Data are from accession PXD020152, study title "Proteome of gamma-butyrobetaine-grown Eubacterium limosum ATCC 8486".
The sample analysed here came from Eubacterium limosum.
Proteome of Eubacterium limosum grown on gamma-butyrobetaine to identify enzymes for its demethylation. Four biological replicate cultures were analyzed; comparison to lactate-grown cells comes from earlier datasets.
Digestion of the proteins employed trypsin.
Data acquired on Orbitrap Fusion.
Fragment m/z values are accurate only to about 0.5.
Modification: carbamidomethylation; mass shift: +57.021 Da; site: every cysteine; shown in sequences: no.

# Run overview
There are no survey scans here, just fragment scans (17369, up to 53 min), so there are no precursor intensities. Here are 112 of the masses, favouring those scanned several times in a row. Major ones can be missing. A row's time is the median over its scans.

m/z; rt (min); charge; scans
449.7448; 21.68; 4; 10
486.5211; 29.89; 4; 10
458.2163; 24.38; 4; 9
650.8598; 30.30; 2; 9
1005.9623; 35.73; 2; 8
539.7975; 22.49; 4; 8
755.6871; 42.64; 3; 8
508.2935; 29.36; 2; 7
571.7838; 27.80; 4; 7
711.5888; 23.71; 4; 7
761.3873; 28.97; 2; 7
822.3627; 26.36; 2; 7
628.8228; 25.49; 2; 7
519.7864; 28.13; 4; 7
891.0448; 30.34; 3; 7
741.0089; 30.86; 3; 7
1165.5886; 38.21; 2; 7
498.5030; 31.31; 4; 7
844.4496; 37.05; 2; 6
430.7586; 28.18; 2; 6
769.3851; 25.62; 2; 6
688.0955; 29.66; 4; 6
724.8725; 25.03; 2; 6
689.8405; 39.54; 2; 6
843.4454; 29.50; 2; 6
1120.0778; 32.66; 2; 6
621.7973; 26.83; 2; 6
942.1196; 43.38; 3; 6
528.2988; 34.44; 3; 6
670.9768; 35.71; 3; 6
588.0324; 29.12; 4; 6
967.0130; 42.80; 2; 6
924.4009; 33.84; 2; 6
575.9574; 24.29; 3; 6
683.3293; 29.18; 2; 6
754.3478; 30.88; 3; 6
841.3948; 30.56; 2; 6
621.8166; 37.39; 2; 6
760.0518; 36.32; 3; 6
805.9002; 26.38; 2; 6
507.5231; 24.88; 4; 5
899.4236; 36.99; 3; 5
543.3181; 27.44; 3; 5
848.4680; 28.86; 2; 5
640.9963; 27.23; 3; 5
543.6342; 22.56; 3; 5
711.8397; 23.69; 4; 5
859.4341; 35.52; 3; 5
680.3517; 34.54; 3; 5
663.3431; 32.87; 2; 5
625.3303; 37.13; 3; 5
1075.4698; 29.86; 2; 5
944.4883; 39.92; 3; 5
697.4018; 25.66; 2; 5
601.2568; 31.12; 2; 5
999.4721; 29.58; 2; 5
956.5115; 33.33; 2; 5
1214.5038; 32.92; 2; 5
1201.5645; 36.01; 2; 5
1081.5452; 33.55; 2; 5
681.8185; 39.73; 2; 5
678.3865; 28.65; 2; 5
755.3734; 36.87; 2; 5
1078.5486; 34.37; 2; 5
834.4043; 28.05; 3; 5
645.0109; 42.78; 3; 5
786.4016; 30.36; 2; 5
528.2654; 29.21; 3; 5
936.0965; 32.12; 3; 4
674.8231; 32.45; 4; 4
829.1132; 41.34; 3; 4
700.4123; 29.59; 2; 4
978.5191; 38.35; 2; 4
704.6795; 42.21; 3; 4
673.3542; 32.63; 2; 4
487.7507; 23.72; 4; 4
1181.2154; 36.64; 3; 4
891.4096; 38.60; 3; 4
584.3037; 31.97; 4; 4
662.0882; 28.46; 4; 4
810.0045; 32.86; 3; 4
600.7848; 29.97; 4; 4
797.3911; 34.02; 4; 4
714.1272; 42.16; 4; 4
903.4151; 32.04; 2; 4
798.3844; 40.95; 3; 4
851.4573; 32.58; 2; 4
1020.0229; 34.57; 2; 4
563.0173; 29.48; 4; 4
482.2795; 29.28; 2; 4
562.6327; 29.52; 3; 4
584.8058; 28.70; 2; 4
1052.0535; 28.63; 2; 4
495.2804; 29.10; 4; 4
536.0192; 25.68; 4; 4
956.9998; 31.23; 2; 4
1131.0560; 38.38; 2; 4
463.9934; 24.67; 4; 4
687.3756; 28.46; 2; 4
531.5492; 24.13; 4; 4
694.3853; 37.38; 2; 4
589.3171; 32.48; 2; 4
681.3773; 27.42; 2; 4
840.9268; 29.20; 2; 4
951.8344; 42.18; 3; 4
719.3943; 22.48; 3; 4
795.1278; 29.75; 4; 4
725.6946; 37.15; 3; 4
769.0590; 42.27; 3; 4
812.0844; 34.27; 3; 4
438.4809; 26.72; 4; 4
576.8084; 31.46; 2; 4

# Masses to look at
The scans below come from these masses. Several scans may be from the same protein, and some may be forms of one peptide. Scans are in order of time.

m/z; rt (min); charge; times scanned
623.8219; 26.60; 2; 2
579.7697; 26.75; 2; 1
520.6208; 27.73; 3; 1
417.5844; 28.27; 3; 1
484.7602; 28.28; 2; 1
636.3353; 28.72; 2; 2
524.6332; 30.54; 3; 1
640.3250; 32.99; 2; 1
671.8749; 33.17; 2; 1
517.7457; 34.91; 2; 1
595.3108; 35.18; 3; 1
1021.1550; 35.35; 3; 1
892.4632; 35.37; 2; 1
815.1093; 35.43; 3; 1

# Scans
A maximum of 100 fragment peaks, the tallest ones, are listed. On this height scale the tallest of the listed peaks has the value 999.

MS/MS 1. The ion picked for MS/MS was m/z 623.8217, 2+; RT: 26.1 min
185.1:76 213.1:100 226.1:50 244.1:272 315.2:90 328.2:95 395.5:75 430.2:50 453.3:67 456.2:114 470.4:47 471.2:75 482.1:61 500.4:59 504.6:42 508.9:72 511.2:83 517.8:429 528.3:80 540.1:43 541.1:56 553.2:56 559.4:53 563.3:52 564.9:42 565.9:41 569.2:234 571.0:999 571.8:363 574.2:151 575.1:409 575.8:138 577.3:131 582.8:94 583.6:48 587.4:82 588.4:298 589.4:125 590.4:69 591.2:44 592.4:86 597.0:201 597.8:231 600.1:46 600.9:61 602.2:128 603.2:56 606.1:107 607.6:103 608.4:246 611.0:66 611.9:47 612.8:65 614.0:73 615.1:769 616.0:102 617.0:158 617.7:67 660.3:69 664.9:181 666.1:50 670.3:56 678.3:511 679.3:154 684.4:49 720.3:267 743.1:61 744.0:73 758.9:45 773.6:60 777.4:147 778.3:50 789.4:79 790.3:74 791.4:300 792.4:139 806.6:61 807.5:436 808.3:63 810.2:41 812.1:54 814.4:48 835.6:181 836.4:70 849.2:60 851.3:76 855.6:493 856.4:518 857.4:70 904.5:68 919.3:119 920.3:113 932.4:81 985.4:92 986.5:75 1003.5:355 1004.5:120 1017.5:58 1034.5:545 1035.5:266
Suggested sequence: VLDQLTM(ox)DAPK (prob. 0.99)
Peak labels: 615.1 prec-H2O^2 | 1034.5 y9 | 678.3 y6 | 517.8 y9^2 | 1003.5 b9 | 791.4 y7 | 244.1 y2 | 1035.5 y9 13C | 569.2 b5 | 679.3 y6 13C | 574.2 y10^2 | 792.4 y7 13C | 577.3 y5 | 1004.5 b9 13C | 919.3 y8 | 456.2 b4 | 213.1 b2 | 328.2 b3 | 985.4 b9-H2O | 315.2 y3 | 932.4 b8 | 789.4 a7 | 185.1 a2 | 660.3 y6-H2O | 904.5 a8 | 1017.5 y9-NH3 | 670.3 b6 | 430.2 y4 | 226.1 y2-H2O

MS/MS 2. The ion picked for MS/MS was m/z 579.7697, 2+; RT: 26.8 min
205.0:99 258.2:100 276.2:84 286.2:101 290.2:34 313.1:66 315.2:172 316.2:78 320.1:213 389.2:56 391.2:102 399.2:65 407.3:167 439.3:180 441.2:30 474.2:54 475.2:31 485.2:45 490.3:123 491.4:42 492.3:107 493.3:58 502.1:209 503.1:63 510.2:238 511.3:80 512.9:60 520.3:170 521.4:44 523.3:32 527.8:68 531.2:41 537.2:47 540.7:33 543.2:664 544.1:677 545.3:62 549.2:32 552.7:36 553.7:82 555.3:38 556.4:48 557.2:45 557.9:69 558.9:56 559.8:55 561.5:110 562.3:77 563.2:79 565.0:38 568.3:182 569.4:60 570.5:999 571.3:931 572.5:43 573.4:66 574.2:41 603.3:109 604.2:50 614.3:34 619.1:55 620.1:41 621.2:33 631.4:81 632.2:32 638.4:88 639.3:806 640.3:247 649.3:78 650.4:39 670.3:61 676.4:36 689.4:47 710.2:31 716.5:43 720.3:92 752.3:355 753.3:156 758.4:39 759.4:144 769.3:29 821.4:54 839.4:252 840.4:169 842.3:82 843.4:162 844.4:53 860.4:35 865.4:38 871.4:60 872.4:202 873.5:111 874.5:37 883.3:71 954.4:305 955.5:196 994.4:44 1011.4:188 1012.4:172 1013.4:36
Suggested sequence: FGDSIEAYEK (prob. 0.99)
Peak labels: 570.5 prec-H2O^2 | 639.3 y5 | 752.3 y6 | 954.4 y8 | 839.4 y7 | 640.3 y5 13C | 510.2 y4 | 320.1 b3 | 502.1 b5-H2O | 955.5 y8 13C | 1011.4 y9 | 439.3 y3 | 520.3 b5 | 840.4 y7 13C | 407.3 b4 | 753.3 y6 13C | 492.3 y4-H2O or a5 | 258.2 y2-H2O | 205.0 b2 | 720.3 b7 | 276.2 y2 | 631.4 b6-H2O | 511.3 y4 13C | 649.3 b6 | 883.3 b8 | 503.1 b5-H2O 13C | 389.2 b4-H2O | 821.4 y7-H2O | 521.4 b5 13C | 650.4 b6 13C | 865.4 b8-H2O | 632.2 b6-H2O 13C

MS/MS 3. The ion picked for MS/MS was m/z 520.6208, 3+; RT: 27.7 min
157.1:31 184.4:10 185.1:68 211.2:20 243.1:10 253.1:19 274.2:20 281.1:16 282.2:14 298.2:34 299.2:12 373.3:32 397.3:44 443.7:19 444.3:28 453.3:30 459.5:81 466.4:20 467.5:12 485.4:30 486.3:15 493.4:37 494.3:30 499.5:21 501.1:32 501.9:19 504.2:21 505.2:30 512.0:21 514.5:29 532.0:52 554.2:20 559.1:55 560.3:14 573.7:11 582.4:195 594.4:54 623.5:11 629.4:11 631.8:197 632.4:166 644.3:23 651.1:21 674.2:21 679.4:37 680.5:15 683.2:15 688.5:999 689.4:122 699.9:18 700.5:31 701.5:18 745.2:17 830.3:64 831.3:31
Suggested sequence: ALIVTMEKDDAVVR (prob. 0.99)
Peak labels: 688.5 y12^2 | 631.8 y11^2 | 582.4 y10^2 | 459.5 y12^3 | 185.1 b2 | 594.4 b11^2 | 532.0 y9^2 | 397.3 b4 | 298.2 b3 | 373.3 y3 | 444.3 y4 | 674.2 y6 | 274.2 y2 | 466.4 y8^2

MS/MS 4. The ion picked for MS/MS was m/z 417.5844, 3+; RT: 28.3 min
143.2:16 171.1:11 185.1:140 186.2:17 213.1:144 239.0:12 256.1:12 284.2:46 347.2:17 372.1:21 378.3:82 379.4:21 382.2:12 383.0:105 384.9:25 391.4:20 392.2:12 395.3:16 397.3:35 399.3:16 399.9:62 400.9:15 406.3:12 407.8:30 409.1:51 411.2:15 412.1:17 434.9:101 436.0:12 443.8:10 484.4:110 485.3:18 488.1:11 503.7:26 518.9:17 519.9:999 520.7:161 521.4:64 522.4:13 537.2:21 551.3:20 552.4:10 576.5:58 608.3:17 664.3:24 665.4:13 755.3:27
Suggested sequence: VLAVIPAGAHFR (prob. 0.99)
Peak labels: 519.9 y10^2 | 213.1 b2 | 185.1 a2 | 484.4 y9^2 | 383.0 b4 | 434.9 y8^2 | 378.3 y7^2 | 576.5 y11^2 | 284.2 b3 | 755.3 y7 | 384.9 y11^3 | 664.3 b7 | 665.4 b7 13C

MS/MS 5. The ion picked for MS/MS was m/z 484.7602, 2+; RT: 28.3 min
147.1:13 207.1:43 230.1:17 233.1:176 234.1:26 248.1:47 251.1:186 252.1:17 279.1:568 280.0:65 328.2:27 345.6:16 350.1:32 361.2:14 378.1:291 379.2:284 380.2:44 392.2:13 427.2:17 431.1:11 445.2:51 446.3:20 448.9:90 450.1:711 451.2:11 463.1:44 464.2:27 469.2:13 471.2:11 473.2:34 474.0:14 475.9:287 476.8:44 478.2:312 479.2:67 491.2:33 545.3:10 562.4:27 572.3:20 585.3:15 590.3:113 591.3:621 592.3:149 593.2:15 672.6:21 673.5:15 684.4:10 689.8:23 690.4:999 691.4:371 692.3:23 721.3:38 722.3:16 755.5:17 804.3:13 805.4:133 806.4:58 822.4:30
Suggested sequence: YDVLVMTK (prob. 0.99)
Peak labels: 690.4 y6 | 591.3 y5 | 279.1 b2 | 691.4 y6 13C | 478.2 y4 | 378.1 b3 | 475.9 prec-H2O^2 | 379.2 y3 | 251.1 a2 | 592.3 y5 13C | 805.4 y7 | 590.3 b5 | 479.2 y4 13C | 806.4 y7 13C | 248.1 y2 | 463.1 a4 | 380.2 y3 13C | 721.3 b6 | 473.2 b4-H2O | 491.2 b4 | 350.1 a3 | 822.4 b7 | 722.3 b6 13C | 474.0 b4-H2O 13C | 147.1 y1

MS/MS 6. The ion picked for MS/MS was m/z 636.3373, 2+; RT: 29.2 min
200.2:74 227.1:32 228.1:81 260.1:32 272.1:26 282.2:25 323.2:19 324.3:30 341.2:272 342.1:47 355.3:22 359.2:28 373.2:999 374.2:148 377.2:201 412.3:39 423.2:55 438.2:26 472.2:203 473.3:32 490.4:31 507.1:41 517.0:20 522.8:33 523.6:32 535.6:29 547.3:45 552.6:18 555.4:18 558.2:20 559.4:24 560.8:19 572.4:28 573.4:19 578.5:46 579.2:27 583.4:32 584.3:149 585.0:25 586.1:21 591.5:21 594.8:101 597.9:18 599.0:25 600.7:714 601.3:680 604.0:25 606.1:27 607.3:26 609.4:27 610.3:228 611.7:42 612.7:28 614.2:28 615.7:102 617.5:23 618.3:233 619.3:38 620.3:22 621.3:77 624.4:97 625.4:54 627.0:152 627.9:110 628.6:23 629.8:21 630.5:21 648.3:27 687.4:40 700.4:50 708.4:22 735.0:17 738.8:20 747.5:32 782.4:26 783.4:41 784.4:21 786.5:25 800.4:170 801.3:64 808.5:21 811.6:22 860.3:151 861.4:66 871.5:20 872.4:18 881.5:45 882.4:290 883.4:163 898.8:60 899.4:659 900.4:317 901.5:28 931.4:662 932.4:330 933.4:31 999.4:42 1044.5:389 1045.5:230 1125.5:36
Suggested sequence: NLIACDIVPEK (prob. 0.99)
Peak labels: 373.2 y3 | 931.4 y8 | 899.4 b8 | 1044.5 y9 | 932.4 y8 13C | 900.4 b8 13C | 882.4 b8-NH3 | 341.2 b3 | 1045.5 y9 13C | 472.2 y4 | 800.4 b7 | 883.4 b8-NH3 13C | 860.3 y7 | 374.2 y3 13C | 228.1 b2 | 200.2 a2 | 861.4 y7 13C | 801.3 b7 13C | 700.4 y6 | 783.4 b7-NH3 | 687.4 b6 | 412.3 b4 | 1125.5 b10 | 473.3 y4 13C | 782.4 b7-H2O | 784.4 b7-NH3 13C | 323.2 b3-H2O

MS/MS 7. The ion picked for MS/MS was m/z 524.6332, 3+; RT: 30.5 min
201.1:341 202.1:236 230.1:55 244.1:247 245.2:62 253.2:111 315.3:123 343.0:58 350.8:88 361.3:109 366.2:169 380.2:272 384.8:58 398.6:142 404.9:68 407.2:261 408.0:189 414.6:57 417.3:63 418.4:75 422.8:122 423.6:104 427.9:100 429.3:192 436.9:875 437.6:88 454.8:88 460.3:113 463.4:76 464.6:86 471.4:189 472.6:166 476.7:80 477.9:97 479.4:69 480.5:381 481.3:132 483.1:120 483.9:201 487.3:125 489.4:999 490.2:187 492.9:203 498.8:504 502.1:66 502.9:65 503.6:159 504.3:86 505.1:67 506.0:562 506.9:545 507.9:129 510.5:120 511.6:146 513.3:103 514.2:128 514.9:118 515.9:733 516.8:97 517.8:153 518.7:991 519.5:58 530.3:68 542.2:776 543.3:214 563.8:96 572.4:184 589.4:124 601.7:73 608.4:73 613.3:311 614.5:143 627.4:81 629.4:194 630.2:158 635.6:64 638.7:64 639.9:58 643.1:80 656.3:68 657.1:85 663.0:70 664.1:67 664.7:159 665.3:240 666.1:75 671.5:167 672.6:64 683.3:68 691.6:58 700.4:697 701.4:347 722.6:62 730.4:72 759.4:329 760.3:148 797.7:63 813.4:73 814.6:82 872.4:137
Suggested sequence: TKEMVGILSAINAPK (prob. 0.99)
Peak labels: 518.7 prec-H2O^3 | 436.9 b8^2 | 542.2 y5 | 515.9 b10^2 | 700.4 y7 | 480.5 b9^2 | 701.4 y7 13C | 759.4 b7 | 613.3 y6 | 380.2 b7^2 | 407.2 y8^2 | 244.1 y2 | 543.3 y5 13C | 629.4 b12^2 | 429.3 y4 | 572.4 b11^2 | 760.3 b7 13C | 614.5 y6 13C | 872.4 b8 | 350.8 y7^2 | 813.4 y8 | 230.1 b2

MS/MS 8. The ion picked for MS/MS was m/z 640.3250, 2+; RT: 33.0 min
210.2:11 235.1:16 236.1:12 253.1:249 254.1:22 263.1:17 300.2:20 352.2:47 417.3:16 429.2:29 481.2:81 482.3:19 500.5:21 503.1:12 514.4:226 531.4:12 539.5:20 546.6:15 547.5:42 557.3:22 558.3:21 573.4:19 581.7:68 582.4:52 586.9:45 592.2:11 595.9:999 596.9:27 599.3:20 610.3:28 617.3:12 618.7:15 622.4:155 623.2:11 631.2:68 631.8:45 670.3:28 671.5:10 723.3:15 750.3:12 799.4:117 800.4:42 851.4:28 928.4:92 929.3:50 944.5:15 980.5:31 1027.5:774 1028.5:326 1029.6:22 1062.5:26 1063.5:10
Suggested sequence: DALEKIEEVYA (prob. 0.99)
Peak labels: 595.9 b10^2 | 1027.5 b9 | 1028.5 b9 13C | 253.1 y2 | 514.4 b9^2 | 799.4 b7 | 928.4 b8 | 481.2 y4 | 631.2 prec-H2O^2 | 929.3 b8 13C | 352.2 y3 | 547.5 y9^2 | 800.4 b7 13C | 980.5 y8 | 429.2 b4 | 610.3 y5 | 851.4 y7 | 670.3 b6 | 557.3 b5 | 482.3 y4 13C

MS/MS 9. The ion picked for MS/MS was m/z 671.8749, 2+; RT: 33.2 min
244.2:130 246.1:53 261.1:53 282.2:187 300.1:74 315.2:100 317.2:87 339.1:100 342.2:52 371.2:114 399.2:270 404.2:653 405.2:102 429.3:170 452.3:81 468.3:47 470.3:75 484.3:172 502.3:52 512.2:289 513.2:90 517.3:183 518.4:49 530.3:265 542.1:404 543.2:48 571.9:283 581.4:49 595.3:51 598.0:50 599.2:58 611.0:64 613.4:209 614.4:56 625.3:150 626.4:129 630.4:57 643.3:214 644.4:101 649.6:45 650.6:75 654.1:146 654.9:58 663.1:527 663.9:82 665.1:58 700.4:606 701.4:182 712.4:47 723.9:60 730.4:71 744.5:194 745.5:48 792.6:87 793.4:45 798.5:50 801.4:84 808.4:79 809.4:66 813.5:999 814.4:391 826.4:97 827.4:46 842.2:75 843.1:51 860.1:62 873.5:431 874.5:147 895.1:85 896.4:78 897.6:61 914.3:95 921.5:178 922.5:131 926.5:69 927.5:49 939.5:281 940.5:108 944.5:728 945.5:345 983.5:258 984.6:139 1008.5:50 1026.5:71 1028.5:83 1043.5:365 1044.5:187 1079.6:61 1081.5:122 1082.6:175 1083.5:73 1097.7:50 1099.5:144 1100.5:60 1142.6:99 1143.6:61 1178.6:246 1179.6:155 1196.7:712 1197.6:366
Relative to scan 7, this peptide measures about 229.14 Da lighter. The peaks in common include that scan's y2, y4, y6, y7 and y8. Moved by the same mass: that scan's b7 to 530.3 (b5 here), b8 to 643.3 (b6 here).
Suggested sequence: EMVGILSAINAPK (prob. 0.99)
Peak labels: 813.5 y8 | 1196.7 b12 | 700.4 y7 | 663.1 prec-H2O^2 | 542.1 y11^2 or y5 | 814.4 y8 13C | 1197.6 b12 13C | 512.2 b5-H2O | 399.2 b4-H2O | 530.3 b5 | 983.5 y10 | 1178.6 b12-H2O | 643.3 b6 | 613.4 y6 | 701.4 y7 13C | 1082.6 y11 or b11-NH3 | 429.3 y4 | 625.3 b6-H2O | 1099.5 b11 | 984.6 y10 13C | 244.2 y2 | 1081.5 b11-H2O | 644.4 b6 13C | 315.2 y3 | 914.3 b9 | 513.2 b5-H2O 13C | 801.4 b8 | 1028.5 b10 | 896.4 b9-H2O | 730.4 b7 | 926.5 y9 | 1100.5 b11 13C | 614.4 y6 13C | 261.1 b2 | 502.3 a5 | 342.2 b3-H2O | 595.3 y6-H2O | 927.5 y9 13C | 712.4 b7-H2O

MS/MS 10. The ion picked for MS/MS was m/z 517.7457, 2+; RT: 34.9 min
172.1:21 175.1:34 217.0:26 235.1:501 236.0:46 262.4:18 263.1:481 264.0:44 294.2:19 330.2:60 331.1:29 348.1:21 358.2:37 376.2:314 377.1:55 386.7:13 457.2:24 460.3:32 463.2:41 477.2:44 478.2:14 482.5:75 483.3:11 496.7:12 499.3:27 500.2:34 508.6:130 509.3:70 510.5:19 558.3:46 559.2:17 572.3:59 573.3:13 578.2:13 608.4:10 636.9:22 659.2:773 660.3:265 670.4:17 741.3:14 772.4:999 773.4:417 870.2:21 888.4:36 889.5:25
Suggested sequence: DFISDYFK (prob. 0.99)
Peak labels: 772.4 y6 | 659.2 y5 | 235.1 a2 | 263.1 b2 | 773.4 y6 13C | 376.2 b3 | 660.3 y5 13C | 508.6 prec-H2O^2 | 330.2 y5^2 | 572.3 y4 | 377.1 b3 13C | 463.2 b4 | 358.2 b3-H2O | 888.4 b7 | 460.3 y7^2 | 889.5 b7 13C | 457.2 y3 | 348.1 a3 | 294.2 y2 | 741.3 b6 | 573.3 y4 13C | 578.2 b5

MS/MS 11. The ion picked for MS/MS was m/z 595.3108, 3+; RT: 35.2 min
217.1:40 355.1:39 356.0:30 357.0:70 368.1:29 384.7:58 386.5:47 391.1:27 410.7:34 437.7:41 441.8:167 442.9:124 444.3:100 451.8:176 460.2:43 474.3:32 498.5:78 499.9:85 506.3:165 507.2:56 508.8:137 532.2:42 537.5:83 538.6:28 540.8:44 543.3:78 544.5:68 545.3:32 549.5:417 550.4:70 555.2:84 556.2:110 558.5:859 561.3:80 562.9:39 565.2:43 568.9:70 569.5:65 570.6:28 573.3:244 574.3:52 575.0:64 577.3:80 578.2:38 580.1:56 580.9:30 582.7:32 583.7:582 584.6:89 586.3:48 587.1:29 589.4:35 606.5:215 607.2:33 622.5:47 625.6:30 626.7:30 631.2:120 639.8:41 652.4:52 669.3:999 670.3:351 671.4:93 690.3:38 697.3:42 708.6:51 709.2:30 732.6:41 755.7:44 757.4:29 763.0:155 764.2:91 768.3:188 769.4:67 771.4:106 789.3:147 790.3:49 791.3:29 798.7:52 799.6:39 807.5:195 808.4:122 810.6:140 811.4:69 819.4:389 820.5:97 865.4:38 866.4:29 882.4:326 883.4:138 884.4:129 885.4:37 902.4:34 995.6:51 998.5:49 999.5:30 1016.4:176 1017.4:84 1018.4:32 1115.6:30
Suggested sequence: VATTTVSELNVYDMLK (prob. 0.99)
Peak labels: 669.3 y5 | 558.5 b11^2 | 549.5 b11-H2O^2 | 819.4 b15^2 | 670.3 y5 13C | 882.4 y7 | 573.3 b6 | 606.5 y10^2 | 807.5 y14^2 | 768.3 y6 | 451.8 b9^2 | 1016.4 b10 | 441.8 y7^2 | 506.3 y4 | 763.0 b14^2 | 789.3 b8 | 810.6 b15-H2O^2 | 883.4 y7 13C | 508.8 b10^2 | 499.9 b10-H2O^2 | 555.2 b6-H2O | 1017.4 b10 13C | 769.4 y6 13C | 507.2 y4 13C | 574.3 b6 13C | 790.3 b8 13C | 998.5 b10-H2O | 865.4 y7-NH3 | 902.4 b9 | 474.3 b5 | 1115.6 b11 | 999.5 b10-H2O 13C

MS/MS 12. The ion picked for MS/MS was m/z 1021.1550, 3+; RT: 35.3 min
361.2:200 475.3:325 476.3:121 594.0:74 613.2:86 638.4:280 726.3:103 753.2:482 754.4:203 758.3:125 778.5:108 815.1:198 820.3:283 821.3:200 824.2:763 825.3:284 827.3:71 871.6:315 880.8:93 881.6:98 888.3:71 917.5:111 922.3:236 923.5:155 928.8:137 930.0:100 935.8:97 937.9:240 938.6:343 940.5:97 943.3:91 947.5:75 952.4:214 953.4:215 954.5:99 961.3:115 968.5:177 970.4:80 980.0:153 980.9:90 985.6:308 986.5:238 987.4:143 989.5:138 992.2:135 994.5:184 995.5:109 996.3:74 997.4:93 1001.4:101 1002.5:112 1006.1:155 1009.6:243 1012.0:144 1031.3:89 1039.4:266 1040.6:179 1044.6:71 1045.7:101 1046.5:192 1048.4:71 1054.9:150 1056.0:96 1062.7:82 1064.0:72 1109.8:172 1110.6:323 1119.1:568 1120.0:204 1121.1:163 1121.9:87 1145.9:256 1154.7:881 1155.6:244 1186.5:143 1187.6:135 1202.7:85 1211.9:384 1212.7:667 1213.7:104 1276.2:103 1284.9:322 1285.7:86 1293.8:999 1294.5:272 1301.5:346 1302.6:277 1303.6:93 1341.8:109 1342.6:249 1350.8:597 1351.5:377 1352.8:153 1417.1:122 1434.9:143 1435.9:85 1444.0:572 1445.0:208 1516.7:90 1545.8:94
Suggested sequence: GAVLCYGVPEKEEITIDFSQADYNWR selected as M+1 (prob. 0.99)
Peak labels: 1293.8 b23^2 | 1154.7 b21^2 | 824.2 y6 or b15^2 | 1350.8 b24^2 | 1444.0 b25^2 | 1119.1 b20^2 | 753.2 y5 | 1211.9 b22^2 | 1301.5 y10 | 475.3 y3 | 871.6 b16-H2O^2 | 820.3 b8 | 638.4 y4 | 1302.6 y10 13C | 1039.4 y8 | 937.9 b17^2 | 952.4 y7 | 754.4 y5 13C | 361.2 y2 | 815.1 y13^2 or b15-H2O^2 | 1040.6 y8 13C | 1054.9 b19^2 | 1012.0 b18^2 | 1186.5 y9 | 1187.6 y9 13C | 758.3 y12^2 | 1417.1 y23^2 | 476.3 y3 13C | 917.5 b9 | 1545.8 b14 | 594.0 y9^2

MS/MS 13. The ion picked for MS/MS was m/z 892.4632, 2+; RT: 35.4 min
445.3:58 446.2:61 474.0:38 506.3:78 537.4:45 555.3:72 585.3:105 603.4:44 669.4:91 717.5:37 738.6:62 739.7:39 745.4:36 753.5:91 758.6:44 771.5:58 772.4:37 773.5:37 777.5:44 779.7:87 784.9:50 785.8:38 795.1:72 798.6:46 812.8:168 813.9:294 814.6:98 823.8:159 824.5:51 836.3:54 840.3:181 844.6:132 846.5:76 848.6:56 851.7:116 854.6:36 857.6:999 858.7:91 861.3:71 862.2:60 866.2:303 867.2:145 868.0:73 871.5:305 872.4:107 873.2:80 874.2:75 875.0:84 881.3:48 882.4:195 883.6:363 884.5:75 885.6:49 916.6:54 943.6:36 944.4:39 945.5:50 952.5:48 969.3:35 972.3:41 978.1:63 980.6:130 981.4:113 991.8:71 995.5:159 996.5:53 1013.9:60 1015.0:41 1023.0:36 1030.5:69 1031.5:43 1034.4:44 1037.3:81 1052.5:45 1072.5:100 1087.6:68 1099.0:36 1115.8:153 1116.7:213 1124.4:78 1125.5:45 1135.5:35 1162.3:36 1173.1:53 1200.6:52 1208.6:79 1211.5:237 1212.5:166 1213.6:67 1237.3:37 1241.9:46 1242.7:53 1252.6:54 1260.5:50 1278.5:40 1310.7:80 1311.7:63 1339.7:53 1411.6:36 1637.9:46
Same neutral mass as scan 11, in a different charge state and at about the same time. Recurring here: that scan's b11, y4, y5 and y7.
Suggested sequence: VATTTVSELNVYDMLK (prob. 0.99)
Peak labels: 883.6 prec-H2O^2 | 1211.5 y10 | 882.4 y7 | 1212.5 y10 13C | 995.5 y8 | 1115.8 b11 | 669.4 y5 | 1310.7 y11 | 506.3 y4 | 1124.4 y9 | 555.3 b6-H2O | 1311.7 y11 13C | 446.2 a5 | 771.5 b8-H2O | 996.5 y8 13C | 1637.9 b15 | 1125.5 y9 13C | 772.4 b8-H2O 13C | 1411.6 y12

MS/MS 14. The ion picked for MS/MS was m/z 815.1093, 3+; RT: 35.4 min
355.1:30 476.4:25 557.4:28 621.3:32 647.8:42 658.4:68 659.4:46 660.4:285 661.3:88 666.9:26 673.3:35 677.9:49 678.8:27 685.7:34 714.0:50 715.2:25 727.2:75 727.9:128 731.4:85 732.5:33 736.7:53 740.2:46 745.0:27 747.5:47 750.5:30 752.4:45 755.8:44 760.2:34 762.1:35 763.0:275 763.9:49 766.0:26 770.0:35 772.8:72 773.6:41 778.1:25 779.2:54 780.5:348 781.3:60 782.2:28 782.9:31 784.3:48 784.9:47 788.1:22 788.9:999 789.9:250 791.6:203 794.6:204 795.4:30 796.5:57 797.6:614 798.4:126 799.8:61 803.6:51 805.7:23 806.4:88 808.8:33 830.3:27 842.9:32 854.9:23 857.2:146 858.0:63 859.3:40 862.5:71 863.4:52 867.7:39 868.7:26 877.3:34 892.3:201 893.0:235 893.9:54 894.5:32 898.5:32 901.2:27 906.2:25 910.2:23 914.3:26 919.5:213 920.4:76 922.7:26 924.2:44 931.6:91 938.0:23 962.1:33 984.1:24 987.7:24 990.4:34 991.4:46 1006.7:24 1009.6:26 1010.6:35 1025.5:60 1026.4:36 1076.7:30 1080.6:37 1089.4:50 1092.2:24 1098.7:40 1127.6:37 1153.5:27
Suggested sequence: TATGLLTPTSGQLLVAGMAPSVETK (prob. 0.90)
Peak labels: 660.4 y6 | 763.0 b16^2 | 919.5 y9 | 794.6 y16^2 | 791.6 b17^2 | 892.3 b19^2 | 857.2 b18^2 | 727.9 b15^2 | 661.3 y6 13C | 731.4 y7 | 920.4 y9 13C | 862.5 y8 | 990.4 y10 | 732.5 y7 13C | 557.4 b6 | 476.4 y4

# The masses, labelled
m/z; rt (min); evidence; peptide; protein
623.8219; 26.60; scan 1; VLDQLTM(ox)DAPK; rplD
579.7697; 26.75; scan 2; FGDSIEAYEK; Sorbitol dehydrogenase (A0AAC9W2J0)
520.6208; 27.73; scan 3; ALIVTMEKDDAVVR; rplD
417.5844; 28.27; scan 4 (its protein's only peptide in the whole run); VLAVIPAGAHFR; Uncharacterized protein (A0ABT5URM3) (rests on one peptide)
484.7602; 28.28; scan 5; YDVLVMTK; rplD
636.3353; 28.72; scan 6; NLIACDIVPEK; Sorbitol dehydrogenase (A0AAC9W2J0)
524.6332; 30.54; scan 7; TKEMVGILSAINAPK; rplD
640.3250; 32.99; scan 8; DALEKIEEVYA; rplD
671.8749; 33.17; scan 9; EMVGILSAINAPK; rplD
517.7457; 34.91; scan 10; DFISDYFK; Sorbitol dehydrogenase (A0AAC9W2J0)
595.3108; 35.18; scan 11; VATTTVSELNVYDMLK; rplD
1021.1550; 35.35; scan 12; GAVLCYGVPEKEEITIDFSQADYNWR selected as M+1; Sorbitol dehydrogenase (A0AAC9W2J0)
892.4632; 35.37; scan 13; VATTTVSELNVYDMLK; rplD
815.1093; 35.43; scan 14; TATGLLTPTSGQLLVAGMAPSVETK; ABC transporter ATP-binding protein (A0ABT5UQG0)

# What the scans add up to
- Scans 1, 3, 5, 7, 8, 9, 11 and 13: 7 peptides of Large ribosomal subunit protein uL4 (rplD, A0AAC9W202). These scans cover residues 125-164 and 172-206 of its 206 residues.
- Scans 2, 6, 10 and 12: 4 peptides of Sorbitol dehydrogenase (B2M23_05465, A0AAC9W2J0). These scans cover residues 189-199, 255-280 and 312-329 of its 343 residues.